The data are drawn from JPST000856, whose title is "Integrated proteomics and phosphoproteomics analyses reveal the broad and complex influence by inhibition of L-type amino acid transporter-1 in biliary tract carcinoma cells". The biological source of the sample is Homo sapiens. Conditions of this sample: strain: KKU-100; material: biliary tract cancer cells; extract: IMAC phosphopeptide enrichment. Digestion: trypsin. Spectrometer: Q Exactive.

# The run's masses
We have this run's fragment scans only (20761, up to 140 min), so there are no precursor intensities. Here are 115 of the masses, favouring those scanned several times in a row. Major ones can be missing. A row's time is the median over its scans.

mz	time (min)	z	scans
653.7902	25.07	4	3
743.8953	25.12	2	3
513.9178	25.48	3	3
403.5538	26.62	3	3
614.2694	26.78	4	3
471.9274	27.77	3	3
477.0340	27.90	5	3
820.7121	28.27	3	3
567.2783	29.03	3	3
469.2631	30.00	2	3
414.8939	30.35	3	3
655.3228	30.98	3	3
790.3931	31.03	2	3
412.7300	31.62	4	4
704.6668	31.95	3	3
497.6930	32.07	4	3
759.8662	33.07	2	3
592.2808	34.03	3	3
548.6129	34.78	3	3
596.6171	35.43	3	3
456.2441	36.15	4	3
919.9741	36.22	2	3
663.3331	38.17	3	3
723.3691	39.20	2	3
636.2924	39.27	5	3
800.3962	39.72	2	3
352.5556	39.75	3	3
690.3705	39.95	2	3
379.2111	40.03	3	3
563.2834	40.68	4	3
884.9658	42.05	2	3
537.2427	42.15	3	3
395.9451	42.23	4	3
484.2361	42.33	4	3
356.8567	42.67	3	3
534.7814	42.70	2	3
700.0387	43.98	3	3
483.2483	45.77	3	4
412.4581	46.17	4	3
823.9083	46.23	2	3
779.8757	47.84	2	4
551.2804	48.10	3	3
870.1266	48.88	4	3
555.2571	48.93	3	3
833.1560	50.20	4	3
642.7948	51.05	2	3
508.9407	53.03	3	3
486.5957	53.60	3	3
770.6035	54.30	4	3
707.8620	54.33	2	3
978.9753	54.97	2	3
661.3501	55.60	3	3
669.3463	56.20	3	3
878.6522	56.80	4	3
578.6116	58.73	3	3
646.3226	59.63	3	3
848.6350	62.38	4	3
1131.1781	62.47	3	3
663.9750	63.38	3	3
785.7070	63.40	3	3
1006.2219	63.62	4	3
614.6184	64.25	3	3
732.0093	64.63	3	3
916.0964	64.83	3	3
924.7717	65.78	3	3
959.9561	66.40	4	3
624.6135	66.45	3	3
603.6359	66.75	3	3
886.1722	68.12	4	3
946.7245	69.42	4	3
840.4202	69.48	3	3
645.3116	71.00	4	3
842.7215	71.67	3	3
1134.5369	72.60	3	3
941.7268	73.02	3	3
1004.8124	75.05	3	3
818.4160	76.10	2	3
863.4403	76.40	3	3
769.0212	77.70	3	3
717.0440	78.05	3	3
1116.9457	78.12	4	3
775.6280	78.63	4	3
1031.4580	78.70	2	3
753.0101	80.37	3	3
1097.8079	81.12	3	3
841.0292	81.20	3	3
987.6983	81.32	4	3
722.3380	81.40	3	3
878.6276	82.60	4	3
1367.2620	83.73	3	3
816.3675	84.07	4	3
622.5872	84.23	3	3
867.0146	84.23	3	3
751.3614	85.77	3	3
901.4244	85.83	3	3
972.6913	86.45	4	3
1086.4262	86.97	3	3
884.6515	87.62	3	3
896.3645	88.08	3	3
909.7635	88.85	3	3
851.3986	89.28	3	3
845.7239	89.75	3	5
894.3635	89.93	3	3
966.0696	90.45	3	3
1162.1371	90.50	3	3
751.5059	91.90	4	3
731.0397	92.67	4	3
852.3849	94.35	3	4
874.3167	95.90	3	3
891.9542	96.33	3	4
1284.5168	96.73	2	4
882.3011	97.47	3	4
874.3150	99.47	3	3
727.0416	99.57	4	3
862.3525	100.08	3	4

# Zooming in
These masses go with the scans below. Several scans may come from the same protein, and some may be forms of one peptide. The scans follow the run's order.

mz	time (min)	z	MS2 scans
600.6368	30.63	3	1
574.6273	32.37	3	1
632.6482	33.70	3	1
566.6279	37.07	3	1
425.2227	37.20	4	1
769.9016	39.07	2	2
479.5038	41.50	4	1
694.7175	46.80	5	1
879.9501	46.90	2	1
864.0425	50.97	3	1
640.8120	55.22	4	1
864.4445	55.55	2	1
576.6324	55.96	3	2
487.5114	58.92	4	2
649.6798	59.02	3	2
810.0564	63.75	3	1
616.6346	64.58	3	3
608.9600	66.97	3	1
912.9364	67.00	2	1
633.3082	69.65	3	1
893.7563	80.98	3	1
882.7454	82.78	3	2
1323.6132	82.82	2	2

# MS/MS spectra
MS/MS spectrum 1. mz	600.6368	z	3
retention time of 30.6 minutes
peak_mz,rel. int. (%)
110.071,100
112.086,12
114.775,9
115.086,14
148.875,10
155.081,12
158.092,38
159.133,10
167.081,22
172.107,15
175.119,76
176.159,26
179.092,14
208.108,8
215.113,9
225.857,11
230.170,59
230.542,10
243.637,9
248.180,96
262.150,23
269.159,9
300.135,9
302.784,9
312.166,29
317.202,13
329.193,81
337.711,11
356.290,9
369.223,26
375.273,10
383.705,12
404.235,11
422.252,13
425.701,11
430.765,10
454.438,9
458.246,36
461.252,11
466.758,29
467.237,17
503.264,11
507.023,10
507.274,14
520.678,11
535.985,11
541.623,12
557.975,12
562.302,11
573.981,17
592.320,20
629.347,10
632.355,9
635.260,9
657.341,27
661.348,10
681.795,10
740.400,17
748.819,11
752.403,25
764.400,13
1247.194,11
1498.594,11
Fragment annotation:
- 175.119: y1
- 329.193: y3
- 317.202: b1
- 404.235: b2
- 466.758: b6^2
- 158.092: y1-NH3
- 215.113: y2-NH3
- 312.166: y3-NH3
- 458.246: b6-NH3^2
- 764.400: b13-H3PO4^2
- 112.086: Imm-R-NH3
- 230.170: whole tag
First choice: (tmt)-SSRRTDALTSS(ph)PGR
Match probability: 45%
Close rivals: (tmt)-SSRRTDALT(ph)SSPGR (25%); (tmt)-SSRRTDALTS(ph)SPGR (5%)

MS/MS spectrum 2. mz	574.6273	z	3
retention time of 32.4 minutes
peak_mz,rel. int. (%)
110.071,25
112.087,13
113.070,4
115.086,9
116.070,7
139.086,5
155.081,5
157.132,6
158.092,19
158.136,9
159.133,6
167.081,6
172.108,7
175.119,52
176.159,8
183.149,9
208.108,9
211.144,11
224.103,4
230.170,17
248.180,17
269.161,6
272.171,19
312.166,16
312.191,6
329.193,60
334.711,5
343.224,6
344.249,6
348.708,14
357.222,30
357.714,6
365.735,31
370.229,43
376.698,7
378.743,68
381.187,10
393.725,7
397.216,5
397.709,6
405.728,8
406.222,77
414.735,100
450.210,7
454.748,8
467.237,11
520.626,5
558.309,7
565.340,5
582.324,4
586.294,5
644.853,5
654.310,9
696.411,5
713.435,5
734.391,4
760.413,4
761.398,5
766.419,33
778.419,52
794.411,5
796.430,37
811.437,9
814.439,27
Fragment annotation:
- 175.119: y1
- 329.193: y3
- 713.435: b4
- 357.222: b4^2
- 414.735: b5^2
- 158.092: y1-NH3
- 312.166: y3-NH3
- 586.294: y6-H3PO4
- 796.430: y8-H3PO4
- 696.411: b4-NH3
- 348.708: b4-NH3^2
- 811.437: b5-NH3
- 405.728: b5-H2O^2
- 406.222: b5-NH3^2
- 454.748: b6-NH3^2
- 155.081: int. PG
- 183.149: int. PL-CO
- 211.144: int. PL
- 312.191: int. PLT
- 112.087: Imm-R-NH3
- 230.170: whole tag
First choice: (tmt)-RRGNDPLTSS(ph)PGR
Match probability: 80%
Close rivals: (tmt)-RRGNDPLTS(ph)SPGR (5%)

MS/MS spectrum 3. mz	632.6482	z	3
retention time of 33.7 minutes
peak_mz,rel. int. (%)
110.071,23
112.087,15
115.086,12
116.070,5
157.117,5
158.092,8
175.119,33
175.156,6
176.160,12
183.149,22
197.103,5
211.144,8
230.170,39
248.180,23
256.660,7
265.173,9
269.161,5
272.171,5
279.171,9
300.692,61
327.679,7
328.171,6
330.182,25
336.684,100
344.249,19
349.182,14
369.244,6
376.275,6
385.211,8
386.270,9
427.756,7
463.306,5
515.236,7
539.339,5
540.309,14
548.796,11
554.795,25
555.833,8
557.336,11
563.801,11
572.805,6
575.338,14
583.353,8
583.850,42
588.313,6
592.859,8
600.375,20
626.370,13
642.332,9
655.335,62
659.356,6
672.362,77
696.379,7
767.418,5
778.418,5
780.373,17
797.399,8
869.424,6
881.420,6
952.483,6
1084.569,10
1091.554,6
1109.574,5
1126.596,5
Fragment annotation:
- 175.119: y1
- 349.182: y3
- 659.356: y6
- 330.182: y6^2
- 386.270: b1
- 557.336: b3
- 279.171: b3^2
- 672.362: b4
- 336.684: b4^2
- 385.211: b5^2
- 158.092: y1-NH3
- 642.332: y6-NH3
- 1126.596: y11-H3PO4
- 563.801: y11-H3PO4^2
- 540.309: b3-NH3
- 655.335: b4-NH3
- 327.679: b4-H2O^2
- 328.171: b4-NH3^2
- 183.149: int. PL-CO
- 211.144: int. PL
- 112.087: Imm-R-NH3
- 230.170: whole tag
First choice: (tmt)-RGNDPLTSS(ph)PGRSSR
Match probability: 75%
Close rivals: (tmt)-RGNDPLTS(ph)SPGRSSR (10%); (tmt)-RGNDPLT(ph)SSPGRSSR (10%)

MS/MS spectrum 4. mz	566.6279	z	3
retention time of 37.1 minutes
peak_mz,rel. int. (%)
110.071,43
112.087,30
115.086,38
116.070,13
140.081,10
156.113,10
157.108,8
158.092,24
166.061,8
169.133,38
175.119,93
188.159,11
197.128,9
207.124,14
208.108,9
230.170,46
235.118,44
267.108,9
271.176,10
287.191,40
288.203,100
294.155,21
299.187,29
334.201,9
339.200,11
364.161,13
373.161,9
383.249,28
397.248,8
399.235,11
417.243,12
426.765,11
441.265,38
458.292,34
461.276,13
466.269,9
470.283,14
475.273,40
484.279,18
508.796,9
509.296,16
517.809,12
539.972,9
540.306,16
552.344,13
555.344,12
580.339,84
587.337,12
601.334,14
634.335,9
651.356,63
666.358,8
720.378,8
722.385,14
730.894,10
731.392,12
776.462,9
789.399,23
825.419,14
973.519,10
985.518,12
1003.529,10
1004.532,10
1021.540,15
Fragment annotation:
- 175.119: y1
- 288.203: y2
- 417.243: y3
- 651.356: y5
- 287.191: b1
- 441.265: b3
- 299.187: b4^2
- 397.248: b6^2
- 157.108: y1-H2O
- 158.092: y1-NH3
- 271.176: y2-NH3
- 399.235: y3-H2O
- 634.335: y5-NH3
- 720.378: y6-H3PO4
- 1003.529: y9-H3PO4
- 580.339: b4-NH3
- 339.200: b5-NH3^2
- 776.462: b6-NH3
- 475.273: b8-H3PO4^2
- 169.133: int. PV-CO
- 197.128: int. PV
- 207.124: int. PH-CO
- 235.118: int. PH
- 267.108: int. HE
- 364.161: int. PHE
- 110.071: Imm-H
- 112.087: Imm-R-NH3
- 230.170: whole tag
- 1004.532: y9-H3PO4 13C
First choice: (tmt)-GPGRPVSS(ph)PHELR
Match probability: 98%
Close rivals: -

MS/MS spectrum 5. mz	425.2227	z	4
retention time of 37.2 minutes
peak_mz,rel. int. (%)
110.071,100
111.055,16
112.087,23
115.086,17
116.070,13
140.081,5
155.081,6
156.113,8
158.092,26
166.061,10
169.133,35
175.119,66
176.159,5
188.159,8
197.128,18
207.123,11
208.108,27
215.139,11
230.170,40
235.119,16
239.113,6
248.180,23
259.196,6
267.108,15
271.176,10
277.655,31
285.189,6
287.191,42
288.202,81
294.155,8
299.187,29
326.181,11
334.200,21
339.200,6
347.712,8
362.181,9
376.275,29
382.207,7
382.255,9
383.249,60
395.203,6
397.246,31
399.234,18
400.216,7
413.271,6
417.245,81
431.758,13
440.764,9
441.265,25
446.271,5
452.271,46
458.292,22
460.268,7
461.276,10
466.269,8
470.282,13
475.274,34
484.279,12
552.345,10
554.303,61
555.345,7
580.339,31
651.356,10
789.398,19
Same neutral mass as scan 4, in a different charge state and at about the same time. Shared peaks include scan 4's b1, b3, b4^2, b6^2, y1, y2, y3 and y5.
Fragment annotation:
- 175.119: y1
- 288.202: y2
- 417.245: y3
- 554.303: y4
- 277.655: y4^2
- 651.356: y5
- 326.181: y5^2
- 287.191: b1
- 441.265: b3
- 299.187: b4^2
- 347.712: b5^2
- 397.246: b6^2
- 440.764: b7^2
- 158.092: y1-NH3
- 271.176: y2-NH3
- 399.234: y3-H2O
- 400.216: y3-NH3
- 580.339: b4-NH3
- 339.200: b5-NH3^2
- 431.758: b7-H2O^2
- 475.274: b8-H3PO4^2
- 259.196: a1
- 413.271: a3
- 155.081: int. PG
- 169.133: int. PV-CO
- 197.128: int. PV
- 207.123: int. PH-CO
- 235.119: int. PH
- 239.113: int. HE-CO
- 267.108: int. HE
- 110.071: Imm-H
- 112.087: Imm-R-NH3
- 230.170: whole tag
First choice: (tmt)-GPGRPVSS(ph)PHELR
Match probability: 50%
Close rivals: (tmt)-GPGRPVS(ph)SPHELR (50%)

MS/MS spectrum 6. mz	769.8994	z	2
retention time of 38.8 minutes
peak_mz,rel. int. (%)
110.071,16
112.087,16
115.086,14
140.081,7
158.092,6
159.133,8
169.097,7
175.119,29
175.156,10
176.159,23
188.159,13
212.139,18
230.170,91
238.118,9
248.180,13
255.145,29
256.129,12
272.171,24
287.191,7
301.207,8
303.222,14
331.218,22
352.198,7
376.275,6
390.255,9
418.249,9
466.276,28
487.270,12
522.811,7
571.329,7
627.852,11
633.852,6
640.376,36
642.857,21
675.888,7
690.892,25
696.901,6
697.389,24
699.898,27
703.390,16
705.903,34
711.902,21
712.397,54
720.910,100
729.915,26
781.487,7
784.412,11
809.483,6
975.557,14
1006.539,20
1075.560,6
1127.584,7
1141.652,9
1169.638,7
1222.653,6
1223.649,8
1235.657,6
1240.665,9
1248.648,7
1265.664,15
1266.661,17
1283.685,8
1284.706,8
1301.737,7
Fragment annotation:
- 175.119: y1
- 272.171: y2
- 640.376: y6
- 331.218: b1
- 418.249: b2
- 158.092: y1-NH3
- 255.145: y2-NH3
- 487.270: b3-H3PO4
- 1169.638: b10-H3PO4
- 633.852: b11-H3PO4^2
- 303.222: a1
- 390.255: a2
- 720.910: prec-H3PO4^2
- 238.118: int. PAS-H2O
- 256.129: int. PAS
- 112.087: Imm-R-NH3
- 230.170: whole tag
First choice: (tmt)-TSS(ph)ASRPASLPR
Match probability: 50%
Close rivals: (tmt)-TSSAS(ph)RPASLPR (45%)

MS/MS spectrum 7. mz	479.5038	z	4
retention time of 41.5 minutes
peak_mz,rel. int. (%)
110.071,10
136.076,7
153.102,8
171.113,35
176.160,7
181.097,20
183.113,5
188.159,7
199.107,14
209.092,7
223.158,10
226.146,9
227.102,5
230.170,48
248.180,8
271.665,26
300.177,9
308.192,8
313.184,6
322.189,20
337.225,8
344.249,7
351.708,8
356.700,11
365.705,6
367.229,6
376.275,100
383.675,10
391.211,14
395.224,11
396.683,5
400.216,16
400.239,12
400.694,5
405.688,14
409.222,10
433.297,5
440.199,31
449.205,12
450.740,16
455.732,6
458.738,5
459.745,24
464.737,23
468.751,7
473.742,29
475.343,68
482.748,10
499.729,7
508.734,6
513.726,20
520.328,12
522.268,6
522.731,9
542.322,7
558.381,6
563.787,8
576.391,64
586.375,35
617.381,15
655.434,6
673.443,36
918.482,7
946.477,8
Fragment annotation:
- 376.275: y1
- 475.343: y2
- 576.391: y3
- 673.443: y4
- 337.225: y4^2
- 522.731: b7^2
- 558.381: y3-H2O
- 655.434: y4-H2O
- 542.322: b3-H3PO4
- 271.665: b3-H3PO4^2
- 322.189: b4-H3PO4^2
- 365.705: b5-H3PO4^2
- 405.688: b5-H2O^2
- 409.222: b6-H3PO4^2
- 449.205: b6-H2O^2
- 946.477: b7-H3PO4
- 473.742: b7-H3PO4^2
- 513.726: b7-H2O^2
- 522.268: b8-H3PO4^2
- 171.113: int. PT-CO
- 181.097: int. PT-H2O
- 199.107: int. PT
- 209.092: int. EP-H2O
- 227.102: int. EP
- 230.170: whole tag
First choice: (tmt)-RSS(ph)TSSEPTPTVK(tmt)
Match probability: 65%
Close rivals: (tmt)-RS(ph)STSSEPTPTVK(tmt) (30%)

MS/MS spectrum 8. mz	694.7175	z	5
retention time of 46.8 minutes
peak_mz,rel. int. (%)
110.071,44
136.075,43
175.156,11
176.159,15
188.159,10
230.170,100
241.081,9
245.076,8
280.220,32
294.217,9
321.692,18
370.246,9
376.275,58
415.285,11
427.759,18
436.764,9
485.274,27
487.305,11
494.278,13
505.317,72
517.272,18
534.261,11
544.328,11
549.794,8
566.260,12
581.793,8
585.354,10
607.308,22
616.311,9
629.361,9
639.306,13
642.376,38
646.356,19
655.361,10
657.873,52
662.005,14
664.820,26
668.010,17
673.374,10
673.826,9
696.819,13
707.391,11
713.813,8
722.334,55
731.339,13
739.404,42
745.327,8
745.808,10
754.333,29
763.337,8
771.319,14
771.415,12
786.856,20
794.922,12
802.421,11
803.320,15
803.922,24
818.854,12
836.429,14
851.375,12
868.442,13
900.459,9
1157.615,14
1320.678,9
Fragment annotation:
- 376.275: y1
- 505.317: y2
- 642.376: y3
- 321.692: y3^2
- 771.415: y4
- 900.459: y5
- 629.361: y6^2
- 657.873: y7^2
- 739.404: y8^2
- 803.922: y9^2
- 868.442: y10^2
- 294.217: b1^2
- 566.260: b5^2
- 745.808: b8^2
- 803.320: b9^2
- 487.305: y2-H2O
- 794.922: y9-H2O^2
- 517.272: b5-H3PO4^2
- 581.793: b6-H3PO4^2
- 639.306: b7-H3PO4^2
- 696.819: b8-H3PO4^2
- 754.333: b9-H3PO4^2
- 818.854: b10-H3PO4^2
- 245.076: int. DE
- 415.285: int. GK(tmt)
- 544.328: int. GK(tmt)E
- 673.374: int. GK(tmt)EE
- 707.391: int. EYGK(tmt)
- 110.071: Imm-H
- 136.075: Imm-Y
- 230.170: whole tag
First choice: (tmt)-K(tmt)M(ox)S(ph)DDEDDDEEEYGK(tmt)EEHEK(tmt)
Match probability: 99%
Close rivals: -

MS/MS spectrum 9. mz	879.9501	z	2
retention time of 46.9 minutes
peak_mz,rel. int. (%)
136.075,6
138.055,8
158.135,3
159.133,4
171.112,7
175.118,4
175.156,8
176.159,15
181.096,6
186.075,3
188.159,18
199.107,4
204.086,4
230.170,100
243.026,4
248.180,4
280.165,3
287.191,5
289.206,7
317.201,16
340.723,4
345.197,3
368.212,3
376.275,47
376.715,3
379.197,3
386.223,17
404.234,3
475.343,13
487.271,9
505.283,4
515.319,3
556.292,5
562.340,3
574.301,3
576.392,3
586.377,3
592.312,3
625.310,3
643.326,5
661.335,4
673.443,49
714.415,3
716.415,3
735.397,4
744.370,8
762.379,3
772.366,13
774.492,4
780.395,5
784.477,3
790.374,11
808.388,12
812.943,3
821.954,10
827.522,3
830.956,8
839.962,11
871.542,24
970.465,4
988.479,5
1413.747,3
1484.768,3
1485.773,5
Fragment annotation:
- 376.275: y1
- 475.343: y2
- 576.392: y3
- 673.443: y4
- 774.492: y5
- 871.542: y6
- 317.201: b1
- 404.234: b2
- 505.283: b3
- 592.312: b4
- 386.223: b2-H2O
- 487.271: b3-H2O
- 574.301: b4-H2O
- 661.335: b5-H3PO4
- 790.374: b6-H3PO4
- 988.479: b8-H3PO4
- 289.206: a1
- 830.956: prec-H3PO4^2
- 171.112: int. PT-CO
- 181.096: int. PT-H2O
- 199.107: int. PT
- 230.170: whole tag
First choice: (tmt)-SSTSS(ph)EPTPTVK(tmt)
Match probability: 95%
Close rivals: -

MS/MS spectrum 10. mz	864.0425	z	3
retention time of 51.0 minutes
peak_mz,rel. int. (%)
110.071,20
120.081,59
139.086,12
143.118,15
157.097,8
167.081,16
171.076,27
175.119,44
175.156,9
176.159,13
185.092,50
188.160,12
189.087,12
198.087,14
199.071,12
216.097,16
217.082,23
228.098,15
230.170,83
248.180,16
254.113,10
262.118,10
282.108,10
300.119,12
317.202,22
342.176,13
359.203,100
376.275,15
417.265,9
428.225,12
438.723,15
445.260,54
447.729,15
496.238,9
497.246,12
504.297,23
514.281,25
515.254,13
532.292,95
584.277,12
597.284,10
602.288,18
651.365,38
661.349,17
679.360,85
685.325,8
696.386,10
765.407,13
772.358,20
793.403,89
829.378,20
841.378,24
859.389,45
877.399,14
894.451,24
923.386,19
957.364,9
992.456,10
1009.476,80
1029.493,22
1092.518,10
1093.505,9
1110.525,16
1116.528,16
Fragment annotation:
- 175.119: y1
- 359.203: y3
- 317.202: b1
- 445.260: b2
- 532.292: b3
- 679.360: b4
- 793.403: b5
- 894.451: b6
- 1009.476: b7
- 1110.525: b8
- 342.176: y3-NH3
- 428.225: y4-H3PO4
- 515.254: y5-H3PO4
- 602.288: y6-H3PO4
- 923.386: y9-H3PO4
- 957.364: y9-CH4SO
- 514.281: b3-H2O
- 661.349: b4-H2O
- 992.456: b7-NH3
- 1092.518: b8-H2O
- 1093.505: b8-NH3
- 417.265: a2
- 504.297: a3
- 651.365: a4
- 765.407: a5
- 157.097: int. PS-CO
- 167.081: int. PS-H2O
- 171.076: int. TS-H2O
- 185.092: int. PS
- 189.087: int. TS
- 198.087: int. QS-H2O
- 199.071: int. TD-H2O
- 216.097: int. QS
- 217.082: int. TD
- 262.118: int. FN
- 120.081: Imm-F
- 230.170: whole tag
First choice: (tmt)-SQSFNTDTTTSGISSM(ox)SSS(ph)PSR
Match probability: 95%
Close rivals: -

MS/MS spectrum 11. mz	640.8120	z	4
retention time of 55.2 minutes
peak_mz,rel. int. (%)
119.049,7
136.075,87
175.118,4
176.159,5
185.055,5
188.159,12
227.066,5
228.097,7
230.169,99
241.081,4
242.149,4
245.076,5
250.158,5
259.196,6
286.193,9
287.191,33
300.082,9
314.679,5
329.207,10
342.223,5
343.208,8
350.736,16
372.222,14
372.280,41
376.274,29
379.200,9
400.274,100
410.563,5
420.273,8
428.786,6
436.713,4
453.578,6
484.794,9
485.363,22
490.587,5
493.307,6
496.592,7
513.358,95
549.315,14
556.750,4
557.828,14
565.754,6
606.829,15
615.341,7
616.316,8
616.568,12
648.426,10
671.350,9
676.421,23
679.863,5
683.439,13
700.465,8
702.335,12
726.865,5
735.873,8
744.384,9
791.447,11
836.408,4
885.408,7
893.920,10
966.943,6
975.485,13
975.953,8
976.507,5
Fragment annotation:
- 376.274: y1
- 700.465: y4
- 350.736: y4^2
- 428.786: y5^2
- 286.193: y5^3
- 493.307: y6^2
- 329.207: y6^3
- 557.828: y7^2
- 372.222: y7^3
- 615.341: y8^2
- 410.563: y8^3
- 679.863: y9^2
- 453.578: y9^3
- 744.384: y10^2
- 496.592: y10^3
- 287.191: b1
- 400.274: b2
- 513.358: b3
- 676.421: b4
- 791.447: b5
- 683.439: y4-NH3
- 342.223: y4-NH3^2
- 420.273: y5-NH3^2
- 484.794: y6-NH3^2
- 549.315: y7-NH3^2
- 606.829: y8-NH3^2
- 671.350: y9-NH3^2
- 735.873: y10-NH3^2
- 836.408: y12-H3PO4^2
- 893.920: y13-H3PO4^2
- 259.196: a1
- 372.280: a2
- 485.363: a3
- 648.426: a4
- 616.316: prec-H3PO4^4
- 227.066: int. DE-H2O
- 245.076: int. DE
- 136.075: Imm-Y
- 230.169: whole tag
- 616.568: prec-H3PO4^4 13C
First choice: (tmt)-GLLYDS(ph)DEEDEERPARK(tmt)
Match probability: 99%
Close rivals: -

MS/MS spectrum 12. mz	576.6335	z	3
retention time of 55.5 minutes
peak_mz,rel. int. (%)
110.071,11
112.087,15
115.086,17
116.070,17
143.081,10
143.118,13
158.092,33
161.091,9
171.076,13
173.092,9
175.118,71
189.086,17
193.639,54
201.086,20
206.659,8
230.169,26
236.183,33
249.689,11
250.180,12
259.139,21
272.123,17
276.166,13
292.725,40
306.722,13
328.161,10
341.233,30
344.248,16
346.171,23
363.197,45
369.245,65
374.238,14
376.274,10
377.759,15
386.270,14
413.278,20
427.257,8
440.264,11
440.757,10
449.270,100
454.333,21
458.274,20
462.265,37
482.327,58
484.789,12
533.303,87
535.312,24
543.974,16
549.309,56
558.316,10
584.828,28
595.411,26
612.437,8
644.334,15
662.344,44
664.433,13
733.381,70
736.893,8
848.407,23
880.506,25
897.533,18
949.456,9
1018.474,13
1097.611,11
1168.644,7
Fragment annotation:
- 175.118: y1
- 276.166: y2
- 363.197: y3
- 462.265: y4
- 533.303: y5
- 662.344: y6
- 733.381: y7
- 848.407: y8
- 949.456: y9
- 386.270: b1
- 193.639: b1^2
- 250.180: b2^2
- 612.437: b3
- 306.722: b3^2
- 158.092: y1-NH3
- 259.139: y2-NH3
- 346.171: y3-NH3
- 644.334: y6-H2O
- 1018.474: y10-H3PO4
- 482.327: b2-NH3
- 595.411: b3-NH3
- 341.233: b4-H3PO4^2
- 897.533: b6-H3PO4
- 449.270: b6-H3PO4^2
- 484.789: b7-H3PO4^2
- 1097.611: b8-H3PO4
- 549.309: b8-H3PO4^2
- 1168.644: b9-H3PO4
- 584.828: b9-H3PO4^2
- 543.974: prec-H3PO4^3
- 161.091: int. ST-CO
- 171.076: int. ST-H2O
- 173.092: int. AE-CO
- 189.086: int. ST
- 201.086: int. AE
- 272.123: int. AEA
- 112.087: Imm-R-NH3
- 230.169: whole tag
First choice: (tmt)-RLLS(ph)TDAEAVSTR
Match probability: 99%
Close rivals: -

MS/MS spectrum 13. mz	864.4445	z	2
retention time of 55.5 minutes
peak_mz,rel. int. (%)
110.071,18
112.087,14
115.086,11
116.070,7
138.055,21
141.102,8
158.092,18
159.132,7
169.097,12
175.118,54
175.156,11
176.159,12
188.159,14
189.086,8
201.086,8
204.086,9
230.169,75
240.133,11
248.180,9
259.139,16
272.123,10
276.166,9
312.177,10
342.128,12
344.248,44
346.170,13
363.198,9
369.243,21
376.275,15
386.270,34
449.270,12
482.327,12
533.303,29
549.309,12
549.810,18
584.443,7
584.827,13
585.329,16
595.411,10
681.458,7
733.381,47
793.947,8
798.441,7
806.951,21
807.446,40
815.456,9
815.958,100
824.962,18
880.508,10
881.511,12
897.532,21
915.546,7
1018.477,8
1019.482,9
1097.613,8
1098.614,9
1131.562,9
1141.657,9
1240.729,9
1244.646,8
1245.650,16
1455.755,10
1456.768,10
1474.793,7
The same neutral mass as scan 12, at another charge and at about the same time. Shared peaks include that scan's b1, y1, y2, y3, y5 and y7.
Fragment annotation:
- 175.118: y1
- 276.166: y2
- 363.198: y3
- 533.303: y5
- 733.381: y7
- 386.270: b1
- 158.092: y1-NH3
- 259.139: y2-NH3
- 346.170: y3-NH3
- 1018.477: y10-H3PO4
- 1131.562: y11-H3PO4
- 1244.646: y12-H3PO4
- 482.327: b2-NH3
- 595.411: b3-NH3
- 681.458: b4-H3PO4
- 897.532: b6-H3PO4
- 449.270: b6-H3PO4^2
- 1097.613: b8-H3PO4
- 549.309: b8-H3PO4^2
- 584.827: b9-H3PO4^2
- 584.443: a3
- 815.456: prec-H3PO4^2
- 272.123: int. AEA
- 112.087: Imm-R-NH3
- 230.169: whole tag
- 585.329: b9-H3PO4^2 13C
- 1019.482: y10-H3PO4 13C
- 1098.614: b8-H3PO4 13C
First choice: (tmt)-RLLS(ph)TDAEAVSTR
Match probability: 70%
Close rivals: (tmt)-RLLST(ph)DAEAVSTR (30%)

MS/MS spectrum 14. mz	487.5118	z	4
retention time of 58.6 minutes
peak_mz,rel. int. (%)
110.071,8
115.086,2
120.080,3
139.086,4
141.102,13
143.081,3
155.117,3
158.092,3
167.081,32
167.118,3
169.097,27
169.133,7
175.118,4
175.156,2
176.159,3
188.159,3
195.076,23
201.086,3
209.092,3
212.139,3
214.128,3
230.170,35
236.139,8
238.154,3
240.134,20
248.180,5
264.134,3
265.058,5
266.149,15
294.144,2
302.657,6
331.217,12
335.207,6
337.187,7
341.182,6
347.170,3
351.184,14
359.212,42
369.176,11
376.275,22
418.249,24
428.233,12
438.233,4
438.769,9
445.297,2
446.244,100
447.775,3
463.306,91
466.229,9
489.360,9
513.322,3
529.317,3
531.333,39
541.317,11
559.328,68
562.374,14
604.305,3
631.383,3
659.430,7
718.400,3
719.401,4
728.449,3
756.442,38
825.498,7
Fragment annotation:
- 376.275: y1
- 463.306: y2
- 562.374: y3
- 659.430: y4
- 359.212: b1
- 446.244: b2
- 559.328: b3
- 445.297: y2-H2O
- 728.449: y5-H3PO4
- 825.498: y6-H3PO4
- 428.233: b2-H2O
- 541.317: b3-H2O
- 331.217: a1
- 418.249: a2
- 531.333: a3
- 115.086: int. AA-CO
- 141.102: int. PA-CO
- 143.081: int. AA
- 169.097: int. PA
- 201.086: int. AE
- 240.134: int. PAA
- 265.058: int. PS(ph)
- 266.149: int. PPA
- 337.187: int. PPAA
- 369.176: int. PAAE
- 466.229: int. PPAAE
- 230.170: whole tag
First choice: (tmt)-ESLPPAAEPS(ph)PVSK(tmt)
Match probability: 99%
Close rivals: -

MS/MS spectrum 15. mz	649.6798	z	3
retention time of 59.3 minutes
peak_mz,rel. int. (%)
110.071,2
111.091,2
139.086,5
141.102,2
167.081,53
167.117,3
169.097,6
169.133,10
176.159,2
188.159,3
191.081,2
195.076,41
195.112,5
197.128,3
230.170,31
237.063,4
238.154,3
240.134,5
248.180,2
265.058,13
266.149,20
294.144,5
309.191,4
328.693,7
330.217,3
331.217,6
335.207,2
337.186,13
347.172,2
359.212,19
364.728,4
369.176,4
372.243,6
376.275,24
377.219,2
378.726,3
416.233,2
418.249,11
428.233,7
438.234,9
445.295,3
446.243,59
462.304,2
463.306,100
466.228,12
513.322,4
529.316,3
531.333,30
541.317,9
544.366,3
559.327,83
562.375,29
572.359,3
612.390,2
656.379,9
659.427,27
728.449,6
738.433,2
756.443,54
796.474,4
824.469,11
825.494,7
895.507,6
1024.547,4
The same neutral mass as scan 14, at another charge. Recurring here: scan 14's b1, b2, b3, y1, y2, y3 and y4.
Fragment annotation:
- 376.275: y1
- 463.306: y2
- 562.375: y3
- 659.427: y4
- 330.217: y4^2
- 359.212: b1
- 446.243: b2
- 559.327: b3
- 656.379: b4
- 824.469: b6
- 895.507: b7
- 1024.547: b8
- 445.295: y2-H2O
- 544.366: y3-H2O
- 728.449: y5-H3PO4
- 364.728: y5-H3PO4^2
- 825.494: y6-H3PO4
- 428.233: b2-H2O
- 541.317: b3-H2O
- 331.217: a1
- 418.249: a2
- 531.333: a3
- 796.474: a6
- 141.102: int. PA-CO
- 167.117: int. PP-CO
- 169.097: int. PA
- 169.133: int. PV-CO
- 195.112: int. PP
- 197.128: int. PV
- 237.063: int. PS(ph)-CO
- 240.134: int. PAA
- 265.058: int. PS(ph)
- 266.149: int. PPA
- 337.186: int. PPAA
- 369.176: int. PAAE
- 466.228: int. PPAAE
- 230.170: whole tag
First choice: (tmt)-ESLPPAAEPS(ph)PVSK(tmt)
Match probability: 99%
Close rivals: -

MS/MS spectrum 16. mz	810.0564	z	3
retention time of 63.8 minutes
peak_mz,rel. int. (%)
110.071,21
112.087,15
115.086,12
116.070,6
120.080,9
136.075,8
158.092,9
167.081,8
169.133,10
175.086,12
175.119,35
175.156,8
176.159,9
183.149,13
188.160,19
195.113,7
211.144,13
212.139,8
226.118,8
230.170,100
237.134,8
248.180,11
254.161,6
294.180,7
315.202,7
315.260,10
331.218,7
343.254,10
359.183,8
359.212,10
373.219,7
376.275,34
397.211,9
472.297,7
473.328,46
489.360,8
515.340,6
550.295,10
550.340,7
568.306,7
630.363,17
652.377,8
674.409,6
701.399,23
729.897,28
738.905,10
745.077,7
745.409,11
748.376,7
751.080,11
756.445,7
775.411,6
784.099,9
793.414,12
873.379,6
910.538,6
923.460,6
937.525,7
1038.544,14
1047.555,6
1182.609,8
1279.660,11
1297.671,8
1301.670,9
Fragment annotation: -
First choice: no reliable match

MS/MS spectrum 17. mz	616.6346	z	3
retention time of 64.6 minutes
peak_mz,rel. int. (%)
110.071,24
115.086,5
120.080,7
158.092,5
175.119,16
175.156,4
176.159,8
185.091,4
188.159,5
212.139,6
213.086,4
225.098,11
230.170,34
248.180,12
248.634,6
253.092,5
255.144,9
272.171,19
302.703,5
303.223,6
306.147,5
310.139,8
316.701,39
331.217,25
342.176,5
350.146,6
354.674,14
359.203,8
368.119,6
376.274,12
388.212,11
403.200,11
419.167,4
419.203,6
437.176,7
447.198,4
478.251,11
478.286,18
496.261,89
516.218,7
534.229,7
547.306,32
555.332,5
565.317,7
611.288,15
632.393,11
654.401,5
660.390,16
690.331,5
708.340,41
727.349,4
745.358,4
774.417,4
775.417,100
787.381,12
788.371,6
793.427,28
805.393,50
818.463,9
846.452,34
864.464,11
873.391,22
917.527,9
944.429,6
Fragment annotation:
- 175.119: y1
- 272.171: y2
- 359.203: y3
- 496.261: y4
- 248.634: y4^2
- 611.288: y5
- 306.147: y5^2
- 708.340: y6
- 354.674: y6^2
- 805.393: y7
- 403.200: y7^2
- 331.217: b1
- 478.286: b2
- 873.391: b5
- 944.429: b6
- 158.092: y1-NH3
- 255.144: y2-NH3
- 342.176: y3-NH3
- 478.251: y4-H2O
- 690.331: y6-H2O
- 787.381: y7-H2O
- 788.371: y7-NH3
- 547.306: b3-H3PO4
- 660.390: b4-H3PO4
- 775.417: b5-H3PO4
- 846.452: b6-H3PO4
- 303.223: a1
- 185.091: int. SP
- 213.086: int. PD
- 225.098: int. HS
- 253.092: int. DH
- 310.139: int. PPD
- 350.146: int. PDH
- 437.176: int. PDHS
- 447.198: int. PPDH
- 534.229: int. PPDHS
- 110.071: Imm-H
- 120.080: Imm-F
- 230.170: whole tag
First choice: (tmt)-TFS(ph)LDAVPPDHSPR
Match probability: 99%
Close rivals: -

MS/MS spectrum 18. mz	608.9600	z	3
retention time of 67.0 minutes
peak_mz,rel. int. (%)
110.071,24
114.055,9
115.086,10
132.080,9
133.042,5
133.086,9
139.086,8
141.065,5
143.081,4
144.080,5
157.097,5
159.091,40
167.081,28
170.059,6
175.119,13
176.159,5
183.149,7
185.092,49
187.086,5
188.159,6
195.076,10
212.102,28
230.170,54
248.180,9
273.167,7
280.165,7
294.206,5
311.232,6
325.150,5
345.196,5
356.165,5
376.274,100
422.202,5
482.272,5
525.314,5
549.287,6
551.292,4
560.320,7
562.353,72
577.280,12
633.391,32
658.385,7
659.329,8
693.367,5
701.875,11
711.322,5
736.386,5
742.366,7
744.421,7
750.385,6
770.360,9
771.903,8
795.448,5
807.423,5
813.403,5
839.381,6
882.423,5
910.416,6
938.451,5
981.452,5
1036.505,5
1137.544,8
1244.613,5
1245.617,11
Fragment annotation:
- 376.274: y1
- 562.353: y2
- 633.391: y3
- 1036.505: y6
- 701.875: y9^2
- 114.055: b1
- 185.092: b2
- 273.167: y2-NH3^2
- 744.421: y4-NH3
- 693.367: y9-NH3^2
- 736.386: y10-H3PO4^2
- 771.903: y11-H3PO4^2
- 807.423: y12-H3PO4^2
- 167.081: b2-H2O
- 325.150: b4-H3PO4
- 422.202: b5-H3PO4
- 157.097: a2
- 115.086: int. AA-CO
- 143.081: int. AA
- 482.272: int. PLRD
- 770.360: int. PLRDC(cam)Q
- 133.042: Imm-C(cam)
- 159.091: Imm-W
- 230.170: whole tag
First choice: (ac)-AAAS(ph)PLRDC(cam)QAWK(tmt)
Match probability: 99%
Close rivals: -

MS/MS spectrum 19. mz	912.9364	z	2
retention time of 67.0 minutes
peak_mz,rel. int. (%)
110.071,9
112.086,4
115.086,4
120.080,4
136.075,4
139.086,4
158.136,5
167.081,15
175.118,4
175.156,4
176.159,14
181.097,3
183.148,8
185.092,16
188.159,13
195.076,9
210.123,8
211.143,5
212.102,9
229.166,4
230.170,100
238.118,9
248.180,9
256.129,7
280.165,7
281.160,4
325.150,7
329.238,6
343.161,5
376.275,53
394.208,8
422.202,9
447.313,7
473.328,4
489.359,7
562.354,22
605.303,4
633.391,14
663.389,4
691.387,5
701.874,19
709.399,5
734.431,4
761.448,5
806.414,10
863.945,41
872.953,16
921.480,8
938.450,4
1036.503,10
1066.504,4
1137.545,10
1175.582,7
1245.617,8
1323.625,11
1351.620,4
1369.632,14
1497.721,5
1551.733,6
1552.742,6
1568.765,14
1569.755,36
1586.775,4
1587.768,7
The same neutral mass as scan 18, in a different charge state and at about the same time. The peaks in common include that scan's b2, y1, y2, y3, y6 and y9^2.
Fragment annotation:
- 376.275: y1
- 562.354: y2
- 633.391: y3
- 761.448: y4
- 921.480: y5
- 1036.503: y6
- 701.874: y9^2
- 1569.755: y10
- 185.092: b2
- 256.129: b3
- 1175.582: y7-NH3
- 1551.733: y10-H2O
- 167.081: b2-H2O
- 238.118: b3-H2O
- 325.150: b4-H3PO4
- 422.202: b5-H3PO4
- 691.387: b7-H3PO4
- 806.414: b8-H3PO4
- 1351.620: b12-H3PO4
- 863.945: prec-H3PO4^2
- 183.148: int. PL-CO
- 211.143: int. PL
- 112.086: Imm-R-NH3
- 230.170: whole tag
- 1552.742: y10-H2O 13C
First choice: (ac)-AAAS(ph)PLRDC(cam)QAWK(tmt)
Match probability: 99%
Close rivals: -

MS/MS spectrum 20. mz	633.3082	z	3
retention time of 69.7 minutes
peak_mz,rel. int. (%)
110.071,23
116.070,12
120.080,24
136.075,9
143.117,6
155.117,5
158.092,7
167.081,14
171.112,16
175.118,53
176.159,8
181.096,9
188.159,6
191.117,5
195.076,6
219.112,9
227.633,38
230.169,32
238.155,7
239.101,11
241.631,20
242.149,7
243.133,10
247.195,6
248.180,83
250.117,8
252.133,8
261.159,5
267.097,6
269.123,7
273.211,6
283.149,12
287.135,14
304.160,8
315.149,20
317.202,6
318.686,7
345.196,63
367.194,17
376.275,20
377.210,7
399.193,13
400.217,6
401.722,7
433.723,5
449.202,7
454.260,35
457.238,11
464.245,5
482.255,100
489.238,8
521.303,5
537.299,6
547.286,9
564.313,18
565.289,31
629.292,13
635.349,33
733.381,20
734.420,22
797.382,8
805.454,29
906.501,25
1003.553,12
Fragment annotation:
- 175.118: y1
- 304.160: y2
- 564.313: y4
- 635.349: y5
- 734.420: y6
- 805.454: y7
- 906.501: y8
- 1003.553: y9
- 345.196: b1
- 482.255: b2
- 241.631: b2^2
- 629.292: b3
- 315.149: b3^2
- 158.092: y1-NH3
- 287.135: y2-NH3
- 400.217: y3-NH3
- 547.286: y4-NH3
- 464.245: b2-H2O
- 565.289: b3-CH4SO
- 797.382: b5-H3PO4
- 399.193: b5-H3PO4^2
- 317.202: a1
- 454.260: a2
- 143.117: int. AV-CO
- 171.112: int. AV
- 191.117: int. AF-CO
- 219.112: int. AF
- 242.149: int. AVA
- 243.133: int. LE
- 261.159: int. FL
- 110.071: Imm-H
- 120.080: Imm-F
- 230.169: whole tag
First choice: (tmt)-DHM(ox)VS(ph)PTAVAFLER
Match probability: 99%
Close rivals: -

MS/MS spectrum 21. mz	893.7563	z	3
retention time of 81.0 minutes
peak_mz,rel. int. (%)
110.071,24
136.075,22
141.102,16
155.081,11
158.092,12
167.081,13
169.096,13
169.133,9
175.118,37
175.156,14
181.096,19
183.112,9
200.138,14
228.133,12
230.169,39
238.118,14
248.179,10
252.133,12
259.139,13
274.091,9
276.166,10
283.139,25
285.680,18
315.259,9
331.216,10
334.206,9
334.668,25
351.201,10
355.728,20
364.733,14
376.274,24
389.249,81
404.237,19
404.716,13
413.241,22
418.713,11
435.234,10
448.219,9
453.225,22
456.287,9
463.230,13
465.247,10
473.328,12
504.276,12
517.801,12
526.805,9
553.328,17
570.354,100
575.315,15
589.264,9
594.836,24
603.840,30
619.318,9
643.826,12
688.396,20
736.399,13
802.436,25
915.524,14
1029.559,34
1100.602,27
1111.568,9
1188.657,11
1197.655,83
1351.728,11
Fragment annotation:
- 175.118: y1
- 276.166: y2
- 389.249: y3
- 504.276: y4
- 575.315: y5
- 688.396: y6
- 802.436: y7
- 915.524: y8
- 1029.559: y9
- 1100.602: y10
- 1197.655: y11
- 331.216: b1
- 334.668: b3^2
- 418.713: b5^2
- 158.092: y1-NH3
- 259.139: y2-NH3
- 1351.728: y13-H3PO4
- 570.354: b3-H3PO4
- 285.680: b3-H3PO4^2
- 334.206: b4-H3PO4^2
- 453.225: b6-H3PO4^2
- 141.102: int. PA-CO
- 169.096: int. PA
- 200.138: int. IN-CO
- 228.133: int. IN
- 283.139: int. PAN
- 413.241: int. LADL
- 230.169: whole tag
First choice: (tmt)-TRT(ph)PAS(ph)INAT(ph)PANINLADLTR
Match probability: 95%
Close rivals: -

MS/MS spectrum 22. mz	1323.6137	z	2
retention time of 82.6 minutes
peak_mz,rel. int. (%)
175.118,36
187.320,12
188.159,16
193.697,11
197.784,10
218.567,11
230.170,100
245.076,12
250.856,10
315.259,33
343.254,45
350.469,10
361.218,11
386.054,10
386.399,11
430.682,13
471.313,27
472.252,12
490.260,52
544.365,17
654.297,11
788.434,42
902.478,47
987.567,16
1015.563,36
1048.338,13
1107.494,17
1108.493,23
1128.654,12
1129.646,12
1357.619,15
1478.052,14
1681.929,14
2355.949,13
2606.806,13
Fragment annotation:
- 175.118: y1
- 361.218: y3
- 490.260: y4
- 1107.494: y9
- 343.254: b1
- 471.313: b2
- 788.434: b5
- 902.478: b6
- 1015.563: b7
- 1128.654: b8
- 472.252: y4-H2O
- 315.259: a1
- 544.365: a3
- 987.567: a7
- 245.076: int. DE
- 230.170: whole tag
- 1108.493: y9 13C
First choice: (tmt)-LQTTDNLLPM(ox)S(ph)PEEFDEVSR
Match probability: 99%
Close rivals: -

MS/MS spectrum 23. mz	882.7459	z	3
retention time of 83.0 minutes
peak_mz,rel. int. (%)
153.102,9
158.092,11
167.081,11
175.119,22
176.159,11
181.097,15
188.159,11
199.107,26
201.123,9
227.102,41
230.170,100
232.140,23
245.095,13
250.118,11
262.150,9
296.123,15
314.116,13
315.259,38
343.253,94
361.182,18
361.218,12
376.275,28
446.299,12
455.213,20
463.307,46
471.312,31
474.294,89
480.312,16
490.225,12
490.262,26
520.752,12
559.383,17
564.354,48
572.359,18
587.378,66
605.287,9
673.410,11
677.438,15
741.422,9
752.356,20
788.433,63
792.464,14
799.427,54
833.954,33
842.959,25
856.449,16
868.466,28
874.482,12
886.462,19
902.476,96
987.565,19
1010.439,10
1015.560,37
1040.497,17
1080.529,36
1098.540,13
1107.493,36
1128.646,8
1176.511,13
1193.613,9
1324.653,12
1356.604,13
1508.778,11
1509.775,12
The same neutral mass as scan 22, in a different charge state and at about the same time. Shared peaks include scan 22's b5, b6, b7, b8, y1, y3, y4 and y9.
Fragment annotation:
- 175.119: y1
- 262.150: y2
- 361.218: y3
- 490.262: y4
- 605.287: y5
- 752.356: y6
- 1010.439: y8
- 1107.493: y9
- 343.253: b1
- 471.312: b2
- 572.359: b3
- 673.410: b4
- 788.433: b5
- 902.476: b6
- 1015.560: b7
- 1128.646: b8
- 158.092: y1-NH3
- 1176.511: y10-H3PO4
- 315.259: a1
- 874.482: a6
- 987.565: a7
- 230.170: whole tag
First choice: (tmt)-LQTTDNLLPM(ox)S(ph)PEEFDEVSR
Match probability: 99%
Close rivals: -

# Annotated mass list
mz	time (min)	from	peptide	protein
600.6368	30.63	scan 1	(tmt)-SSRRTDALTSS(ph)PGR (only a guess)	MCM2, if the peptide is right
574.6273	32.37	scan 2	(tmt)-RRGNDPLTSS(ph)PGR (site uncertain)	MCM2
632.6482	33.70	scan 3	(tmt)-RGNDPLTSS(ph)PGRSSR (site uncertain)	MCM2
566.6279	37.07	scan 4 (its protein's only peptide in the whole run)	(tmt)-GPGRPVSS(ph)PHELR	SPTY2D1 (rests on one peptide)
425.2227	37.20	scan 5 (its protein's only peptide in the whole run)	(tmt)-GPGRPVSS(ph)PHELR (site uncertain)	SPTY2D1 (rests on one peptide)
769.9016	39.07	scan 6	(tmt)-TSS(ph)ASRPASLPR (site uncertain)	SPECC1L
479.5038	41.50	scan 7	(tmt)-RSS(ph)TSSEPTPTVK(tmt) (site uncertain)	SPECC1L
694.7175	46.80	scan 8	(tmt)-K(tmt)M(ox)S(ph)DDEDDDEEEYGK(tmt)EEHEK(tmt)	SUPT6H
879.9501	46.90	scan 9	(tmt)-SSTSS(ph)EPTPTVK(tmt)	SPECC1L
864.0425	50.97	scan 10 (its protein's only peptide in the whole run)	(tmt)-SQSFNTDTTTSGISSM(ox)SSS(ph)PSR	RICTOR (rests on one peptide)
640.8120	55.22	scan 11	(tmt)-GLLYDS(ph)DEEDEERPARK(tmt)	MCM2
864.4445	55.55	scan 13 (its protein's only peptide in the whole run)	(tmt)-RLLS(ph)TDAEAVSTR (site uncertain)	TAF7 (rests on one peptide)
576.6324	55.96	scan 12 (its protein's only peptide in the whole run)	(tmt)-RLLS(ph)TDAEAVSTR	TAF7 (rests on one peptide)
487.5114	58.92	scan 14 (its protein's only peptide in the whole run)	(tmt)-ESLPPAAEPS(ph)PVSK(tmt)	PAK1IP1 (rests on one peptide)
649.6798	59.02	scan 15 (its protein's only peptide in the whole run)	(tmt)-ESLPPAAEPS(ph)PVSK(tmt)	PAK1IP1 (rests on one peptide)
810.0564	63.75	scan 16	no label	-
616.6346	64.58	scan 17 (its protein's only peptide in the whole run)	(tmt)-TFS(ph)LDAVPPDHSPR	RTKN (rests on one peptide)
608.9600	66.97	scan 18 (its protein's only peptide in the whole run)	(ac)-AAAS(ph)PLRDC(cam)QAWK(tmt)	TTC38 (rests on one peptide)
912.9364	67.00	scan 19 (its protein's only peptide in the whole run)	(ac)-AAAS(ph)PLRDC(cam)QAWK(tmt)	TTC38 (rests on one peptide)
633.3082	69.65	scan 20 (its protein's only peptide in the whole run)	(tmt)-DHM(ox)VS(ph)PTAVAFLER	STX10 (rests on one peptide)
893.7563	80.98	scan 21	(tmt)-TRT(ph)PAS(ph)INAT(ph)PANINLADLTR	SUPT6H
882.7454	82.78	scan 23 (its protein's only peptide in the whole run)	(tmt)-LQTTDNLLPM(ox)S(ph)PEEFDEVSR	STAT1 (rests on one peptide)
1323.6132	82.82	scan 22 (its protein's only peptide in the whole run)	(tmt)-LQTTDNLLPM(ox)S(ph)PEEFDEVSR	STAT1 (rests on one peptide)

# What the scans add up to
- Scans 2, 3 and 11: 3 peptides of DNA replication licensing factor MCM2 (MCM2, P49736). These scans cover residues 18-33 and 134-150 of its 904 residues. Scan 1 may belong here too.
- Scans 6, 7 and 9: 3 peptides of Cytospin-A (SPECC1L, Q69YQ0). These scans cover residues 830-842 and 920-931 of its 1117 residues.
- Scans 8 and 21: 2 peptides of Transcription elongation factor SPT6 (SUPT6H, Q7KZ85). These scans cover residues 123-142 and 1530-1550 of its 1726 residues.